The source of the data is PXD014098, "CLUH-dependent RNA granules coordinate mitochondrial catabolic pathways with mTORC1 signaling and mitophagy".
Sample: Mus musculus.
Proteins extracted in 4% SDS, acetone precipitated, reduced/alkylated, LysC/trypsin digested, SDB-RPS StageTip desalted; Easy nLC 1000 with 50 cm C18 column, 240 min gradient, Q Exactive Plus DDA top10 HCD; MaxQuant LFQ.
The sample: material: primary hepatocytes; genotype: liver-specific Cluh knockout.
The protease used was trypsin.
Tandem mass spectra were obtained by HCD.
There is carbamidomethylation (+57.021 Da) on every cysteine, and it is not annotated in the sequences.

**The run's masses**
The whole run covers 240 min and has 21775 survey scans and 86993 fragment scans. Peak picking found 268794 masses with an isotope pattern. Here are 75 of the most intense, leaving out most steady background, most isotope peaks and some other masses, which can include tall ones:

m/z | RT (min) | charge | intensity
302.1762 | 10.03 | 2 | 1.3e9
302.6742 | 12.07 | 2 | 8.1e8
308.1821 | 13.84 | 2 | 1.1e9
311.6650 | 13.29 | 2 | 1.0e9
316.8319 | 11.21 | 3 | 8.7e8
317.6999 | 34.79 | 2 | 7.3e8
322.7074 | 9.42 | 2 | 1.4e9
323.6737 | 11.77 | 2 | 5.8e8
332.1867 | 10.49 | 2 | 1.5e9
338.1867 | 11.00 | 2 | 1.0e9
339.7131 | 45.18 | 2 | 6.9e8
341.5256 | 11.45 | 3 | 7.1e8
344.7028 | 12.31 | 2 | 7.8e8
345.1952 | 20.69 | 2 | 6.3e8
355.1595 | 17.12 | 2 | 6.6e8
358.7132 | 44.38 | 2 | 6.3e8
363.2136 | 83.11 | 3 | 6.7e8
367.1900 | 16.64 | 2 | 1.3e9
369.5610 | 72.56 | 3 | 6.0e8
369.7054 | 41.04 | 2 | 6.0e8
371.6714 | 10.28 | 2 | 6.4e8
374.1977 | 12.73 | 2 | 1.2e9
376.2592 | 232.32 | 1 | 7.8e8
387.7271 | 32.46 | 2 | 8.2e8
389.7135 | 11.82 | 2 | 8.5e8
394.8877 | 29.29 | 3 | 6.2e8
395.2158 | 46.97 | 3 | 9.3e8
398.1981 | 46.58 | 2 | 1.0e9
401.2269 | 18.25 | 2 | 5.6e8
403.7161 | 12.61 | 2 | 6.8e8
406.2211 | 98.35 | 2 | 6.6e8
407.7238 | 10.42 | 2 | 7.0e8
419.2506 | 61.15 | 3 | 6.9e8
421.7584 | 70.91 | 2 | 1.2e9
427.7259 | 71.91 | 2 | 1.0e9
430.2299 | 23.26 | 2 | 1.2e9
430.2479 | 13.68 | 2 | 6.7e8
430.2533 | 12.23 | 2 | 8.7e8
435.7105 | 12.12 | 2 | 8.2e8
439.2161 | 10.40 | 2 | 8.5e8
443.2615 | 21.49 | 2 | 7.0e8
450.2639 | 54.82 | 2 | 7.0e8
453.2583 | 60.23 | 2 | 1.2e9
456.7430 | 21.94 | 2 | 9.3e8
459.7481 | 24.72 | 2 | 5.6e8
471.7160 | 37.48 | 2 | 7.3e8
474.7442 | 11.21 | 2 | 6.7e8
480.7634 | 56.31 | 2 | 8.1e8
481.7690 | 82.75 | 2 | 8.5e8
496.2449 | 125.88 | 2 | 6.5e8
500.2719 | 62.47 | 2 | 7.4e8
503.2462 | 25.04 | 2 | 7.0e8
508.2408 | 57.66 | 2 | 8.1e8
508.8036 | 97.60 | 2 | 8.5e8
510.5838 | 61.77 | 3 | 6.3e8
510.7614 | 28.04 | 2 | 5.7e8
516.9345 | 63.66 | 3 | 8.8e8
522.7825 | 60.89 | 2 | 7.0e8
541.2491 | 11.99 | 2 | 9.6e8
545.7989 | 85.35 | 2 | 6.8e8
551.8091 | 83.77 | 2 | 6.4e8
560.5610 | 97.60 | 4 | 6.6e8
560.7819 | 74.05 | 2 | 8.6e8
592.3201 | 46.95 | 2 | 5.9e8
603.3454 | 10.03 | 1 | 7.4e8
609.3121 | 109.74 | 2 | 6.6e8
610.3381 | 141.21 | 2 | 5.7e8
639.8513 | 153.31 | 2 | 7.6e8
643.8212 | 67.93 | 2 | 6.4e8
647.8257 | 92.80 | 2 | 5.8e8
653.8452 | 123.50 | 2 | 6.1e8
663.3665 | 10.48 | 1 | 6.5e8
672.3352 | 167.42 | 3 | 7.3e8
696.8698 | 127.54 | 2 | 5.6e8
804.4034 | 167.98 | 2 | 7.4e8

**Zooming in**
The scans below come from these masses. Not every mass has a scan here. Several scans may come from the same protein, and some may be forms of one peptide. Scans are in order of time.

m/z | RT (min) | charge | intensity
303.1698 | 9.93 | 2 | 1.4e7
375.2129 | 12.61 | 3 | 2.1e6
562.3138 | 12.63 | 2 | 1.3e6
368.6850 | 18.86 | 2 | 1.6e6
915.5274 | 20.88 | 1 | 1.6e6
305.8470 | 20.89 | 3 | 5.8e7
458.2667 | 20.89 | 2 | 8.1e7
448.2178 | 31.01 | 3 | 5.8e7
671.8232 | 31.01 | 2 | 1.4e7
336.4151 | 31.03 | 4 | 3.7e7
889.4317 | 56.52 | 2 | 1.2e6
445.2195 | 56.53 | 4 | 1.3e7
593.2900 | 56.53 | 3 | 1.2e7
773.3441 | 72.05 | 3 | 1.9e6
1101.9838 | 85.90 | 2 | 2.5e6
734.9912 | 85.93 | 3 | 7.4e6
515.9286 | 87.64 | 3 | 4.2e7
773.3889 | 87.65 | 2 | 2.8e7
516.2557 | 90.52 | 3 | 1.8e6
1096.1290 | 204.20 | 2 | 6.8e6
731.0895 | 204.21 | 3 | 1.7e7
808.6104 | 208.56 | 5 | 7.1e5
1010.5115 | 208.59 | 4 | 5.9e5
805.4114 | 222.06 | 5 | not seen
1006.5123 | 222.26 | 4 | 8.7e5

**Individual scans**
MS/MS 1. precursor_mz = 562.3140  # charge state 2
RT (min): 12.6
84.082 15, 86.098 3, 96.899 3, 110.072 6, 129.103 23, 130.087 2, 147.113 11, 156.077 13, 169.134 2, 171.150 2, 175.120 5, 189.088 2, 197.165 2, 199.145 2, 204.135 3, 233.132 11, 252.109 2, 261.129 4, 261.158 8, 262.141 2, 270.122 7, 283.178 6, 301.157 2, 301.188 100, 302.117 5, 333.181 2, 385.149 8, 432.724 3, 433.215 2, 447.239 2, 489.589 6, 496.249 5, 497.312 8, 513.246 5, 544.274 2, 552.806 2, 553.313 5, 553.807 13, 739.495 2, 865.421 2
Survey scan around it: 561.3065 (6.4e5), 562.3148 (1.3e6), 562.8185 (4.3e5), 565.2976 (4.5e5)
Labelled peaks:
y1 +H: 156.077
y2 +N: 270.122
y3 +N[Deamidated]: 385.149
y4 +K: 513.246
b6: 739.495
y2-18: 252.109
y7-17: 865.421
y7-17^2: 433.215
precursor-18^2: 553.313
precursor-17^2: 553.807
imm. K-17: 84.082
imm. L/I: 86.098
imm. H: 110.072
Best hit: KIQQLKN[Deamidated]NH
Confidence: 98%
Other contenders: none
From: ATPase inhibitor, mitochondrial (Atp5if1, O35143)

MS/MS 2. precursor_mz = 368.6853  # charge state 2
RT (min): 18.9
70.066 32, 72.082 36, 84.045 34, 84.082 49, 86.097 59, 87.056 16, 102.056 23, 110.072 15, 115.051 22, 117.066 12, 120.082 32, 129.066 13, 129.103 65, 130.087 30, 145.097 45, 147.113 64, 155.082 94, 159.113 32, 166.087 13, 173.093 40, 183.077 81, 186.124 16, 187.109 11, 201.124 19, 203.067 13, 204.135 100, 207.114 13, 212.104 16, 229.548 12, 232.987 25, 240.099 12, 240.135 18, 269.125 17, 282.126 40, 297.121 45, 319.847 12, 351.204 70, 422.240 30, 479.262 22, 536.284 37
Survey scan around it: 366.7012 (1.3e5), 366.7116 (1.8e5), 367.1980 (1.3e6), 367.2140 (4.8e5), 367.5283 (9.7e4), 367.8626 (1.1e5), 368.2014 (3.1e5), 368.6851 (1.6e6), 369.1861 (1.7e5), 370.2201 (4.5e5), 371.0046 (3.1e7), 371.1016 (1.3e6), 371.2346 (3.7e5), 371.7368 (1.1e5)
Labelled peaks:
y1 +K: 147.113
y2 +G: 204.135
y3 +F: 351.204
y4 +A: 422.240
y5 +G: 479.262
y5^2: 240.135
y6 +G: 536.284
y1-18: 129.103
y1-17: 130.087
y2-18: 186.124
y2-17: 187.109
b2-18: 183.077
b3-18: 240.099
b4-18: 297.121
a1: 102.056
a2: 173.093
internal GG-28: 87.056
internal GG: 115.051
internal AG: 129.066
imm. E-18: 84.045
imm. K-17: 84.082
imm. F: 120.082
Best hit: EAGGAFGK
Confidence: 99%
Other contenders: none
From: ATPase inhibitor, mitochondrial (Atp5if1, O35143)

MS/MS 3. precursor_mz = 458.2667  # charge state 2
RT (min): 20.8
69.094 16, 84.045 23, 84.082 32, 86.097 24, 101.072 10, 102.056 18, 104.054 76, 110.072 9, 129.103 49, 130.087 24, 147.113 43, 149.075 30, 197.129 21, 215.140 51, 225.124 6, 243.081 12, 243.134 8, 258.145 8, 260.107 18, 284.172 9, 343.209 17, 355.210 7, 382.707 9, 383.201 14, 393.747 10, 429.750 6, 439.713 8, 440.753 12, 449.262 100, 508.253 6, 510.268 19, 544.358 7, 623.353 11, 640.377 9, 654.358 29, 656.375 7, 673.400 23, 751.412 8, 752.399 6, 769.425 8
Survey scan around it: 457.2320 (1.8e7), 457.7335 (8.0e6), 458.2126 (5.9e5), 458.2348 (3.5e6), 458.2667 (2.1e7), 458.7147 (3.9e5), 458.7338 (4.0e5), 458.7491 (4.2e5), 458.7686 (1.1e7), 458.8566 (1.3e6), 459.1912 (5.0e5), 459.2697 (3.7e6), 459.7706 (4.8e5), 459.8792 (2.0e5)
Labelled peaks:
y1 +K: 147.113
y4 +RLQ: 544.358
y5 +E: 673.400
y6^2 +I: 393.747
b2 +EI: 243.134
b6: 769.425
y1-18: 129.103
y1-17: 130.087
y2-17: 258.145
y5-17: 656.375
b2-18: 225.124
b4-18: 510.268
b5-18: 623.353
b6-18: 751.412
b6-17: 752.399
a1: 102.056
a2: 215.140
precursor-18^2: 449.262
imm. E-18: 84.045
imm. K-17: 84.082
imm. L/I: 86.097
imm. Q: 101.072
Best hit: EIERLQK
Confidence: 85%
Other contenders: ELERLQK (confidence 10%)
From: ATPase inhibitor, mitochondrial (Atp5if1, O35143) (or a close relative)

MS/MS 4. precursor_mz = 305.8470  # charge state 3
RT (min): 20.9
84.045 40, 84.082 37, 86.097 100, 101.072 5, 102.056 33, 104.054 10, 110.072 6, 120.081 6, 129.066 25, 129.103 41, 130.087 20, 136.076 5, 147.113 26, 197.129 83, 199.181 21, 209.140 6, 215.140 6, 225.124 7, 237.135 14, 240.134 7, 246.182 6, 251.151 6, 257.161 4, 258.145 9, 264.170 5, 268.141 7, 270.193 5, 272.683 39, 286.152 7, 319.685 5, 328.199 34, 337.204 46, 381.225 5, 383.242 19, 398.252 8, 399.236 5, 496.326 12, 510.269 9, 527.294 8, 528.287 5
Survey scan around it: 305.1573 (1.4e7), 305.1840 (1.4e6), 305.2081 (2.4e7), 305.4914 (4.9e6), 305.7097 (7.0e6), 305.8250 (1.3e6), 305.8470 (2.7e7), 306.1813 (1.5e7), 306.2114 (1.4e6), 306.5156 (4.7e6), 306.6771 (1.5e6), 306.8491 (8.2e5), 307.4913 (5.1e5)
Labelled peaks:
y1 +K: 147.113
y4^2 +RLQ: 272.683
y5^2 +E: 337.204
b4: 528.287
y1-18: 129.103
y1-17: 130.087
y2-18: 257.161
y2-17: 258.145
y4-17^2: 264.170
y5-18^2: 328.199
b2-18: 225.124
b4-18: 510.269
a1: 102.056
a2: 215.140
internal ER-18: 268.141
internal RL: 270.193
internal ER: 286.152
internal IER-18: 381.225
internal RLQ: 398.252
internal IER: 399.236
internal ERLQ: 527.294
imm. E-18: 84.045
imm. K-17: 84.082
imm. L/I: 86.097
imm. Q: 101.072
Best hit: EIERLQK
Confidence: 85%
Other contenders: ELERLQK (confidence 10%)
From: ATPase inhibitor, mitochondrial (Atp5if1, O35143) (or a close relative)

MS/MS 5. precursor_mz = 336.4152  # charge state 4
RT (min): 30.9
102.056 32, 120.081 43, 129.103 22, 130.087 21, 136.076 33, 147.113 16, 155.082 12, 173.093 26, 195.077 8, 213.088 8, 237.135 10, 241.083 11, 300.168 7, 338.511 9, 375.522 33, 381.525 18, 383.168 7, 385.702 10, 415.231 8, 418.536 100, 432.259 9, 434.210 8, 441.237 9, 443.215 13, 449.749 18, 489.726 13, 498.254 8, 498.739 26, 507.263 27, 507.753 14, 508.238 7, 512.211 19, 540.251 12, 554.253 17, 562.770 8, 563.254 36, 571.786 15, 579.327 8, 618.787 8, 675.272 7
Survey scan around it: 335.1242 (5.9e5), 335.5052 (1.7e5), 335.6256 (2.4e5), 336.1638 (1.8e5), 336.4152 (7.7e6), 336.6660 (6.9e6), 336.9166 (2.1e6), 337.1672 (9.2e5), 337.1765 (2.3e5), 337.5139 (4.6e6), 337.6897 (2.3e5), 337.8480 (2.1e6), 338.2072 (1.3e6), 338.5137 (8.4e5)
Labelled peaks:
y1 +K: 147.113
y3 +RE: 432.259
y4 +F: 579.327
y6^2 +RY: 449.749
y6^3: 300.168
y7^2 +D: 507.263
y7^3: 338.511
y8^2 +E: 571.786
y8^3: 381.525
y1-18: 129.103
y1-17: 130.087
y3-17: 415.231
y6-17^2: 441.237
y7-18^2: 498.254
a2: 173.093
imm. E: 102.056
imm. F: 120.081
imm. Y: 136.076
Best hit: AEEDRYFREK
Confidence: 99%
Other contenders: none
From: ATPase inhibitor, mitochondrial (Atp5if1, O35143)

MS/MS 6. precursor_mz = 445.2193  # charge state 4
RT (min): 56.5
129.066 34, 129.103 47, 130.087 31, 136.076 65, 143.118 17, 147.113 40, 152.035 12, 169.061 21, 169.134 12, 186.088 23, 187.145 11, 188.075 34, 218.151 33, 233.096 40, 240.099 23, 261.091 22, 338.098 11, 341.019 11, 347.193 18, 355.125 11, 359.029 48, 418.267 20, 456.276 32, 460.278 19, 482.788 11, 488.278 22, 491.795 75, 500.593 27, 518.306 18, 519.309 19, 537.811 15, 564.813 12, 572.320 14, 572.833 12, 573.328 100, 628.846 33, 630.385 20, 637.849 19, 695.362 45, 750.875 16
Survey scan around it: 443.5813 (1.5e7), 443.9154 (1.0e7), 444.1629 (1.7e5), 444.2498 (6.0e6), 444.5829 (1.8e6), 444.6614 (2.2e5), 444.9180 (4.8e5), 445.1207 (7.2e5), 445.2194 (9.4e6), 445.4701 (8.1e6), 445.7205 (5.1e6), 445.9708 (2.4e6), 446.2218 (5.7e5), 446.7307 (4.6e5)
Labelled peaks:
y1 +K: 147.113
y2 +A: 218.151
y4 +SL: 418.267
y8^2: 456.276
y9^2 +A: 491.795
y10^2 +Y: 573.328
y11^2 +E: 637.849
y12^2 +D: 695.362
b2 +ME: 261.091
y1-18: 129.103
y1-17: 130.087
y9-18^2: 482.788
y10-17^2: 564.813
y11-18^2: 628.846
y13-17^2: 750.875
a2: 233.096
imm. Y: 136.076
Best hit: MEQDEYALRSHSLAK
Confidence: 99%
Other contenders: none
From: Trifunctional enzyme subunit beta, mitochondrial (Hadhb, Q99JY0)

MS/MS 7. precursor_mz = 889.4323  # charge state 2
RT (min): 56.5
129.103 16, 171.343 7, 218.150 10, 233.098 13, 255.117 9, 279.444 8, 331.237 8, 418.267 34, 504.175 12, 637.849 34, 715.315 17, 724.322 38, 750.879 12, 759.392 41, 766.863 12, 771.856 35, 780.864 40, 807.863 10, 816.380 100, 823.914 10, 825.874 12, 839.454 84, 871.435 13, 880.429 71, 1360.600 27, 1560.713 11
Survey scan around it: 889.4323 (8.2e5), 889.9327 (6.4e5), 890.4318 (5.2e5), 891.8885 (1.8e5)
Same neutral mass as scan 6, in a different charge state and at about the same time. The peaks in common include that scan's y2, y4 and y11^2.
Labelled peaks:
y2 +AK: 218.150
y3 +L: 331.237
y4 +S: 418.267
y11^2: 637.849
y13^2 +QD: 759.392
y14^2 +E: 823.914
b4: 504.175
b11: 1360.600
b12^2 +S: 724.322
b13 +L: 1560.713
b13^2: 780.864
b14^2 +A: 816.380
y1-18: 129.103
y13-17^2: 750.879
b12-18^2: 715.315
b13-18^2: 771.856
b14-17^2: 807.863
a2: 233.098
precursor-18^2: 880.429
Best hit: MEQDEYALRSHSLAK
Confidence: 99%
Other contenders: none
From: Trifunctional enzyme subunit beta, mitochondrial (Hadhb, Q99JY0)

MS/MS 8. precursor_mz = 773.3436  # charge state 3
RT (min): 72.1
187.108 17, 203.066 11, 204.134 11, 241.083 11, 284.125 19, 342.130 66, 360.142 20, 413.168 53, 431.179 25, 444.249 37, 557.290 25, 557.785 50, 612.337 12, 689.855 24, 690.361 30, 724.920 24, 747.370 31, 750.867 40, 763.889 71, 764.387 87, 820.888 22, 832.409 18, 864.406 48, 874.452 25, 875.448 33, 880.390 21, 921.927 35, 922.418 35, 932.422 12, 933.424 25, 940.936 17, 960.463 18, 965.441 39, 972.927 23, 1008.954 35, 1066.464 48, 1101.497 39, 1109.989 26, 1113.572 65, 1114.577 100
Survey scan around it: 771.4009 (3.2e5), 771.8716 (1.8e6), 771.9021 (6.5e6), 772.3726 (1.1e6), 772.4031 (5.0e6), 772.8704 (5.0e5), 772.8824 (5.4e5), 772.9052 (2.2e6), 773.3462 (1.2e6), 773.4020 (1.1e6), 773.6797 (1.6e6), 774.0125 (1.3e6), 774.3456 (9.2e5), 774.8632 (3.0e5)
Labelled peaks:
y2 +GK: 204.134
y15^2: 689.855
y16^2 +D: 747.370
y17^2 +M[Oxidation]: 820.888
y18^2 +S: 864.406
y19^2 +D: 921.927
y20^2 +S: 965.441
y21^2 +S: 1008.954
y22^2 +D: 1066.464
y23^2 +S: 1109.989
b2 +VS: 187.108
y9-18: 874.452
y9-17: 875.448
y18-64^2: 832.409
b3-18: 284.125
y15^2 M+1: 690.361
Best hit: VSDSSDSM[Oxidation]DTGAGSIREAGGAFGK
Confidence: 90%
Other contenders: none
From: ATPase inhibitor, mitochondrial (Atp5if1, O35143)

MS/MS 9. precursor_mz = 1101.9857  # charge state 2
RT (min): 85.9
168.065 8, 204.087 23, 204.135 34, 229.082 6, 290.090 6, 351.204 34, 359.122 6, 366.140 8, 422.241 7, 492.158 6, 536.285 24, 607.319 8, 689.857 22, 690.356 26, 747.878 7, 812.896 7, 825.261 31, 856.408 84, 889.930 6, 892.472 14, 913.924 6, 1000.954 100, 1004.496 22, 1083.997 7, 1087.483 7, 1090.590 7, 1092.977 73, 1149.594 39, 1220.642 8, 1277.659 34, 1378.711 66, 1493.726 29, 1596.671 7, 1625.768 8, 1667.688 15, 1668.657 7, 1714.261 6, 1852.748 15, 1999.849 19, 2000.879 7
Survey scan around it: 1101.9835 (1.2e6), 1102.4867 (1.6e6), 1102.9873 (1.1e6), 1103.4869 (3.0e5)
Against scan 2, this peptide measures about 1466.60 Da heavier. Recurring here: scan 2's y2, y3, y4 and y6.
Labelled peaks:
y2 +GK: 204.135
y3 +F: 351.204
y4 +A: 422.241
y6 +GG: 536.285
y7 +A: 607.319
y9 +RE: 892.472
y12 +GSI: 1149.594
y13 +A: 1220.642
y14 +G: 1277.659
y15 +T: 1378.711
y15^2: 689.857
y16 +D: 1493.726
y17^2 +M: 812.896
y18^2 +S: 856.408
y19^2 +D: 913.924
y21 +SS: 2000.879
y21^2: 1000.954
b5: 492.158
b8 +SMD: 825.261
b16: 1596.671
b17 +A: 1667.688
b20 +GGA: 1852.748
b21 +F: 1999.849
b4-18: 359.122
precursor-18^2: 1092.977
y15^2 M+1: 690.356
Best hit: SDSSDSMDTGAGSIREAGGAFGK
Confidence: 99%
Other contenders: none
From: ATPase inhibitor, mitochondrial (Atp5if1, O35143)

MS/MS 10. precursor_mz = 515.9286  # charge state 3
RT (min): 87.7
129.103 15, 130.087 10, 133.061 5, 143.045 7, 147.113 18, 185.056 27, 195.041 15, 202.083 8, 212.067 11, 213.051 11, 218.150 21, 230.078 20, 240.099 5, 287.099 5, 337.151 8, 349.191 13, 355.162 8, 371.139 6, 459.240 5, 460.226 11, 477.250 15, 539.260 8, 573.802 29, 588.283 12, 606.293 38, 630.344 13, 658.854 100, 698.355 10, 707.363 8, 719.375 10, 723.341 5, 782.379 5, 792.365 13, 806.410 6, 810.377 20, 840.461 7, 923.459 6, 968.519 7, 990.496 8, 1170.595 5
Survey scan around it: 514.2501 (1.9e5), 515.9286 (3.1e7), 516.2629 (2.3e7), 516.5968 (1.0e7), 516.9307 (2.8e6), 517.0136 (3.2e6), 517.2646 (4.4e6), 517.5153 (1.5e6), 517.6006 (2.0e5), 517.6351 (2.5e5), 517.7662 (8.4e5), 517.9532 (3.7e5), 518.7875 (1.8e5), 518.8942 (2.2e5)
Labelled peaks:
y1 +K: 147.113
y2 +A: 218.150
y3 +M: 349.191
y4 +Q: 477.250
y5 +E: 606.293
y6 +L: 719.375
y7 +S: 806.410
y9 +PS: 990.496
y10^2 +R: 573.802
y11^2 +I: 630.344
y12^2 +G: 658.854
b2 +DN: 230.078
b3 +G: 287.099
y1-18: 129.103
y1-17: 130.087
y4-18: 459.240
y4-17: 460.226
y5-18: 588.283
y13-17^2: 707.363
b2-18: 212.067
b2-17: 213.051
b5-17: 539.260
b7-17: 723.341
b8-17: 810.377
b9-17: 923.459
a2: 202.083
Best hit: DNGIRPSSLEQMAK
Confidence: 99%
Other contenders: none
From: Trifunctional enzyme subunit beta, mitochondrial (Hadhb, Q99JY0)

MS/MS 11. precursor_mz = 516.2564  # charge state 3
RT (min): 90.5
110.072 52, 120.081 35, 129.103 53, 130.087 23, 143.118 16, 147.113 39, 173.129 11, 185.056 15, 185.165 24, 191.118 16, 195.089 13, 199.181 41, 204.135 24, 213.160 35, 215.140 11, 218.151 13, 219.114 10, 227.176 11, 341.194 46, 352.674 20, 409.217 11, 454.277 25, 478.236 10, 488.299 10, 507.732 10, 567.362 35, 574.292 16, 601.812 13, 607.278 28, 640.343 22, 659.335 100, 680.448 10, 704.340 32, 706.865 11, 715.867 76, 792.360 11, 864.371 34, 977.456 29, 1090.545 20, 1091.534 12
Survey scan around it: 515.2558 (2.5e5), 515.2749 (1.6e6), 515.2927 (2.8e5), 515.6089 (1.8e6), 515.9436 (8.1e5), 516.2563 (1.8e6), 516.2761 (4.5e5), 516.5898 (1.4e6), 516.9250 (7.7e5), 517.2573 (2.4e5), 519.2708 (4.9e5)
Compared with scan 10, this peptide measures about 0.98 Da heavier. Recurring here: scan 10's y1 and y2. Shifted by that mass, divided by the ion's charge: scan 10's y4 to 478.236, y5 to 607.278, y10^2 to 574.292.
Labelled peaks:
y1 +K: 147.113
y2 +A: 218.151
y4 +Q[Deamidated]M: 478.236
y5 +E: 607.278
y10^2: 574.292
y1-18: 129.103
y1-17: 130.087
internal RPS: 341.194
internal IRPS: 454.277
Best hit: DNGIRPSSLEQ[Deamidated]MAK
Confidence: 90%
Other contenders: none
From: Trifunctional enzyme subunit beta, mitochondrial (Hadhb, Q99JY0)

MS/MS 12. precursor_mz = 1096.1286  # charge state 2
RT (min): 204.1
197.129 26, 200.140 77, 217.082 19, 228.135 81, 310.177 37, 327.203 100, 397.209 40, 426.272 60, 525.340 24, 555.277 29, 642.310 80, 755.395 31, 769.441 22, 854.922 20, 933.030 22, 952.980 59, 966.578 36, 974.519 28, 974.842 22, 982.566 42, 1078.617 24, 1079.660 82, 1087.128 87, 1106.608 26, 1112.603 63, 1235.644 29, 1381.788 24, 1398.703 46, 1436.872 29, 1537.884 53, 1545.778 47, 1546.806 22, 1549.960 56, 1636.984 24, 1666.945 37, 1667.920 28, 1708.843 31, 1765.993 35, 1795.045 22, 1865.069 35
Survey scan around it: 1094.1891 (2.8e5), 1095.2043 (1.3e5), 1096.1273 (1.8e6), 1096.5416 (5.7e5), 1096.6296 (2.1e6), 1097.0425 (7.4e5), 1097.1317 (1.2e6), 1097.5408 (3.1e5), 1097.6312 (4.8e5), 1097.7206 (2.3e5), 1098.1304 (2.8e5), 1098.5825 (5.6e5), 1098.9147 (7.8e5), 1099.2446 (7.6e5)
Labelled peaks:
y2 +YK: 310.177
y3 +S: 397.209
y5 +GT: 555.277
y6 +S: 642.310
y7 +L: 755.395
y10 +PFL: 1112.603
y12 +RI: 1381.788
y14 +GV: 1537.884
y14^2: 769.441
y16 +VE: 1765.993
y17 +V: 1865.069
y17^2: 933.030
y18^2 +V: 982.566
b2 +NI: 228.135
b3 +V: 327.203
b4 +V: 426.272
b5 +V: 525.340
b9: 966.578
b10 +I: 1079.660
b13 +PFL: 1436.872
b14 +L: 1549.960
b15 +S: 1636.984
b17 +GT: 1795.045
a2: 200.140
precursor-18^2: 1087.128
Best hit: NIVVVEGVRIPFLLSGTSYK
Confidence: 99%
Other contenders: none
From: Trifunctional enzyme subunit beta, mitochondrial (Hadhb, Q99JY0)

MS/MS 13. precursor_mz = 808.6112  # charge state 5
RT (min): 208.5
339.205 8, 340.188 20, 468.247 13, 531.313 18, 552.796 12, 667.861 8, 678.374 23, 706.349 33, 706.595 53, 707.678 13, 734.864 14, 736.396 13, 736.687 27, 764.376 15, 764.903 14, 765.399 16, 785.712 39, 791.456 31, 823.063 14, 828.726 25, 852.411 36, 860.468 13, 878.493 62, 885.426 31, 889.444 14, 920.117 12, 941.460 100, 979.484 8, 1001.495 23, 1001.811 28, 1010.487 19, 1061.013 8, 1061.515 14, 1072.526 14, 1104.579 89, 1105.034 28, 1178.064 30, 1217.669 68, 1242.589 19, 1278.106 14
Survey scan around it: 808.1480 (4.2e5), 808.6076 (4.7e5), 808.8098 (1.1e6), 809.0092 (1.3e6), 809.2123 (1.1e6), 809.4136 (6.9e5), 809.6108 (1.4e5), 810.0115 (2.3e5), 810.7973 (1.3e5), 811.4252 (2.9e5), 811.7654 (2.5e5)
Labelled peaks:
y13^2: 667.861
y14^2 +H: 736.396
y15^2 +G: 764.903
y19^2: 1010.487
y20^2 +T: 1061.013
y20^3: 707.678
y21^3 +S: 736.687
y22^2 +F: 1178.064
y22^3: 785.712
y23^2 +E: 1242.589
y23^3: 828.726
y24^2 +A: 1278.106
y24^3: 852.411
y25^3 +V: 885.426
y27^3 +PA: 941.460
b5: 678.374
b6 +L: 791.456
b7 +S: 878.493
b9 +PE: 1104.579
b9^2: 552.796
b10 +L: 1217.669
y19-18^2: 1001.495
internal PAVA: 339.205
internal PEL: 340.188
internal PAVAE: 468.247
y15^2 M+1: 765.399
y20^2 M+1: 1061.515
Best hit: FRLNFLSPELPAVAEFSTNETM[Oxidation]GHSADRLAAAFAVSR
Confidence: 90%
Other contenders: none
From: Trifunctional enzyme subunit beta, mitochondrial (Hadhb, Q99JY0)

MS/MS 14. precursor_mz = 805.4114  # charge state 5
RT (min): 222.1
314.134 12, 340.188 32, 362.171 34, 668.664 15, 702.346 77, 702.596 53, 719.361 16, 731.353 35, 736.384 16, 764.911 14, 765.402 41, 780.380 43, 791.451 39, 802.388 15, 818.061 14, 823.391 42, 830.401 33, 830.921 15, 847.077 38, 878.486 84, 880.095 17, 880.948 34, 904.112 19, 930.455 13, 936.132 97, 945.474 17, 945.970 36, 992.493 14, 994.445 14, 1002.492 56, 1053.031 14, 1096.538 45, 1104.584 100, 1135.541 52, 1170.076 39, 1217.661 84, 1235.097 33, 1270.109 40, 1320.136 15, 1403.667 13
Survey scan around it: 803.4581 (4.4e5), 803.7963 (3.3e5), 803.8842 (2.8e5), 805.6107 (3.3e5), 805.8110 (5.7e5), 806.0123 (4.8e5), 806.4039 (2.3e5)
Against scan 13, this peptide measures about 16.00 Da lighter. Shared peaks include that scan's b6, b7, b9, b10, y14^2 and y15^2. Moved by the same mass, divided by the ion's charge: that scan's y19^2 to 1002.492, y20^2 to 1053.031, y20^3 to 702.346, y21^3 to 731.353, y22^2 to 1170.076.
Labelled peaks:
y14^2: 736.384
y15^2 +G: 764.911
y17^2 +TM: 880.948
y18^2 +E: 945.474
y19^2 +N: 1002.492
y19^3: 668.664
y20^2 +T: 1053.031
y20^3: 702.346
y21^2 +S: 1096.538
y21^3: 731.353
y22^2 +F: 1170.076
y22^3: 780.380
y23^3 +E: 823.391
y24^2 +A: 1270.109
y24^3: 847.077
y25^3 +V: 880.095
y27^2 +PA: 1403.667
y27^3: 936.132
b6: 791.451
b7 +S: 878.486
b9 +PE: 1104.584
b10 +L: 1217.661
internal SPE: 314.134
internal PEL: 340.188
y18^2 M+1: 945.970
Best hit: FRLNFLSPELPAVAEFSTNETMGHSADRLAAAFAVSR
Confidence: 90%
Other contenders: none
From: Trifunctional enzyme subunit beta, mitochondrial (Hadhb, Q99JY0)

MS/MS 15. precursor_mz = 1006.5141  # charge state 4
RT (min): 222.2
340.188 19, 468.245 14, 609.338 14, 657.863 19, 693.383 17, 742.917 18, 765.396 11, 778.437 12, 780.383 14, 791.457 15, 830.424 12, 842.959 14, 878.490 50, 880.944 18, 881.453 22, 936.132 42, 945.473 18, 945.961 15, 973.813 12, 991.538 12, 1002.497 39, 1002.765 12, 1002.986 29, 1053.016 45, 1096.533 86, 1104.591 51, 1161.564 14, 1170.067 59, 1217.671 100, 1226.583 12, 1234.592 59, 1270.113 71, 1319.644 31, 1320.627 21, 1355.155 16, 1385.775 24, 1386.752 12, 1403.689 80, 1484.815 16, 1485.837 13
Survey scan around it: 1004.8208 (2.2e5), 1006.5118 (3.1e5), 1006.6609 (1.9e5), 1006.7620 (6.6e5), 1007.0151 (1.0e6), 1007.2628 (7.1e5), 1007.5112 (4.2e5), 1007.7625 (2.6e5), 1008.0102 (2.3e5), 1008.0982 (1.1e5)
Same neutral mass as scan 14, at another charge and at about the same time. Shared peaks include scan 14's y19^2, y20^2, y21^2, y22^2, y22^3, y24^2, y27^2 and y27^3.
Labelled peaks:
y16^2: 830.424
y17^2 +T: 880.944
y18^2 +E: 945.473
y19^2 +N: 1002.497
y20^2 +T: 1053.016
y21^2 +S: 1096.533
y22^2 +F: 1170.067
y22^3: 780.383
y23^2 +E: 1234.592
y24^2 +A: 1270.113
y25^2 +V: 1319.644
y26^2 +A: 1355.155
y27^2 +P: 1403.689
y27^3: 936.132
y28^3 +L: 973.813
b6: 791.457
b7 +S: 878.490
b9 +PE: 1104.591
b10 +L: 1217.671
b10^2: 609.338
b11^2 +P: 657.863
b12 +A: 1385.775
b12^2: 693.383
b13 +V: 1484.815
b13^2: 742.917
b14^2 +A: 778.437
b15^2 +E: 842.959
y22-17^2: 1161.564
internal PEL: 340.188
internal PAVAE: 468.245
y17^2 M+1: 881.453
Best hit: FRLNFLSPELPAVAEFSTNETMGHSADRLAAAFAVSR
Confidence: 90%
Other contenders: none
From: Trifunctional enzyme subunit beta, mitochondrial (Hadhb, Q99JY0)

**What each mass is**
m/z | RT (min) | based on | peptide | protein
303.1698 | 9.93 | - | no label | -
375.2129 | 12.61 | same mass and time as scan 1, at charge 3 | KIQQLKN[Deamidated]NH | Atp5if1
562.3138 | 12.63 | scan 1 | KIQQLKN[Deamidated]NH | Atp5if1
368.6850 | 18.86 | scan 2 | EAGGAFGK | Atp5if1
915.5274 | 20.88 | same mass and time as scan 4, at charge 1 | EIERLQK | Atp5if1 (or a close relative)
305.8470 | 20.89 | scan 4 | EIERLQK | Atp5if1 (or a close relative)
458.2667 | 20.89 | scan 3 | EIERLQK | Atp5if1 (or a close relative)
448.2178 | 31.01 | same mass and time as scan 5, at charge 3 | AEEDRYFREK | Atp5if1
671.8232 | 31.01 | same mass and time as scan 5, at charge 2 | AEEDRYFREK | Atp5if1
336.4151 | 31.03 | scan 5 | AEEDRYFREK | Atp5if1
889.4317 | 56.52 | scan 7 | MEQDEYALRSHSLAK | Hadhb
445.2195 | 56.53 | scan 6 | MEQDEYALRSHSLAK | Hadhb
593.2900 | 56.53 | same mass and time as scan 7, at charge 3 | MEQDEYALRSHSLAK | Hadhb
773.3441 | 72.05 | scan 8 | VSDSSDSM[Oxidation]DTGAGSIREAGGAFGK | Atp5if1
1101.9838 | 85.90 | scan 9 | SDSSDSMDTGAGSIREAGGAFGK | Atp5if1
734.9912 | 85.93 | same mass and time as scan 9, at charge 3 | SDSSDSMDTGAGSIREAGGAFGK | Atp5if1
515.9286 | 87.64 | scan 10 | DNGIRPSSLEQMAK | Hadhb
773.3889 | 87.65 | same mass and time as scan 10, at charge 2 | DNGIRPSSLEQMAK | Hadhb
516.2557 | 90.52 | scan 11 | DNGIRPSSLEQ[Deamidated]MAK | Hadhb
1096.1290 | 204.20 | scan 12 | NIVVVEGVRIPFLLSGTSYK | Hadhb
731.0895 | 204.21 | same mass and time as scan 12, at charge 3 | NIVVVEGVRIPFLLSGTSYK | Hadhb
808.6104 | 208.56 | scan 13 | FRLNFLSPELPAVAEFSTNETM[Oxidation]GHSADRLAAAFAVSR | Hadhb
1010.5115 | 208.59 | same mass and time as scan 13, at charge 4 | FRLNFLSPELPAVAEFSTNETM[Oxidation]GHSADRLAAAFAVSR | Hadhb
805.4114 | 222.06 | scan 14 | FRLNFLSPELPAVAEFSTNETMGHSADRLAAAFAVSR | Hadhb
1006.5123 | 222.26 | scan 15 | FRLNFLSPELPAVAEFSTNETMGHSADRLAAAFAVSR | Hadhb

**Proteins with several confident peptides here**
- Scans 1, 2, 3, 4, 5, 8 and 9: 6 peptides of ATPase inhibitor, mitochondrial (Atp5if1, O35143). These scans cover residues 26-49, 53-62, 84-90 and 98-106 of its 106 residues. 1 of the peptides could also come from a close relative.
- Scans 6, 7, 10, 11, 12, 13, 14 and 15: 4 peptides of Trifunctional enzyme subunit beta, mitochondrial (Hadhb, Q99JY0). These scans cover residues 54-73, 203-254 and 279-292 of its 475 residues.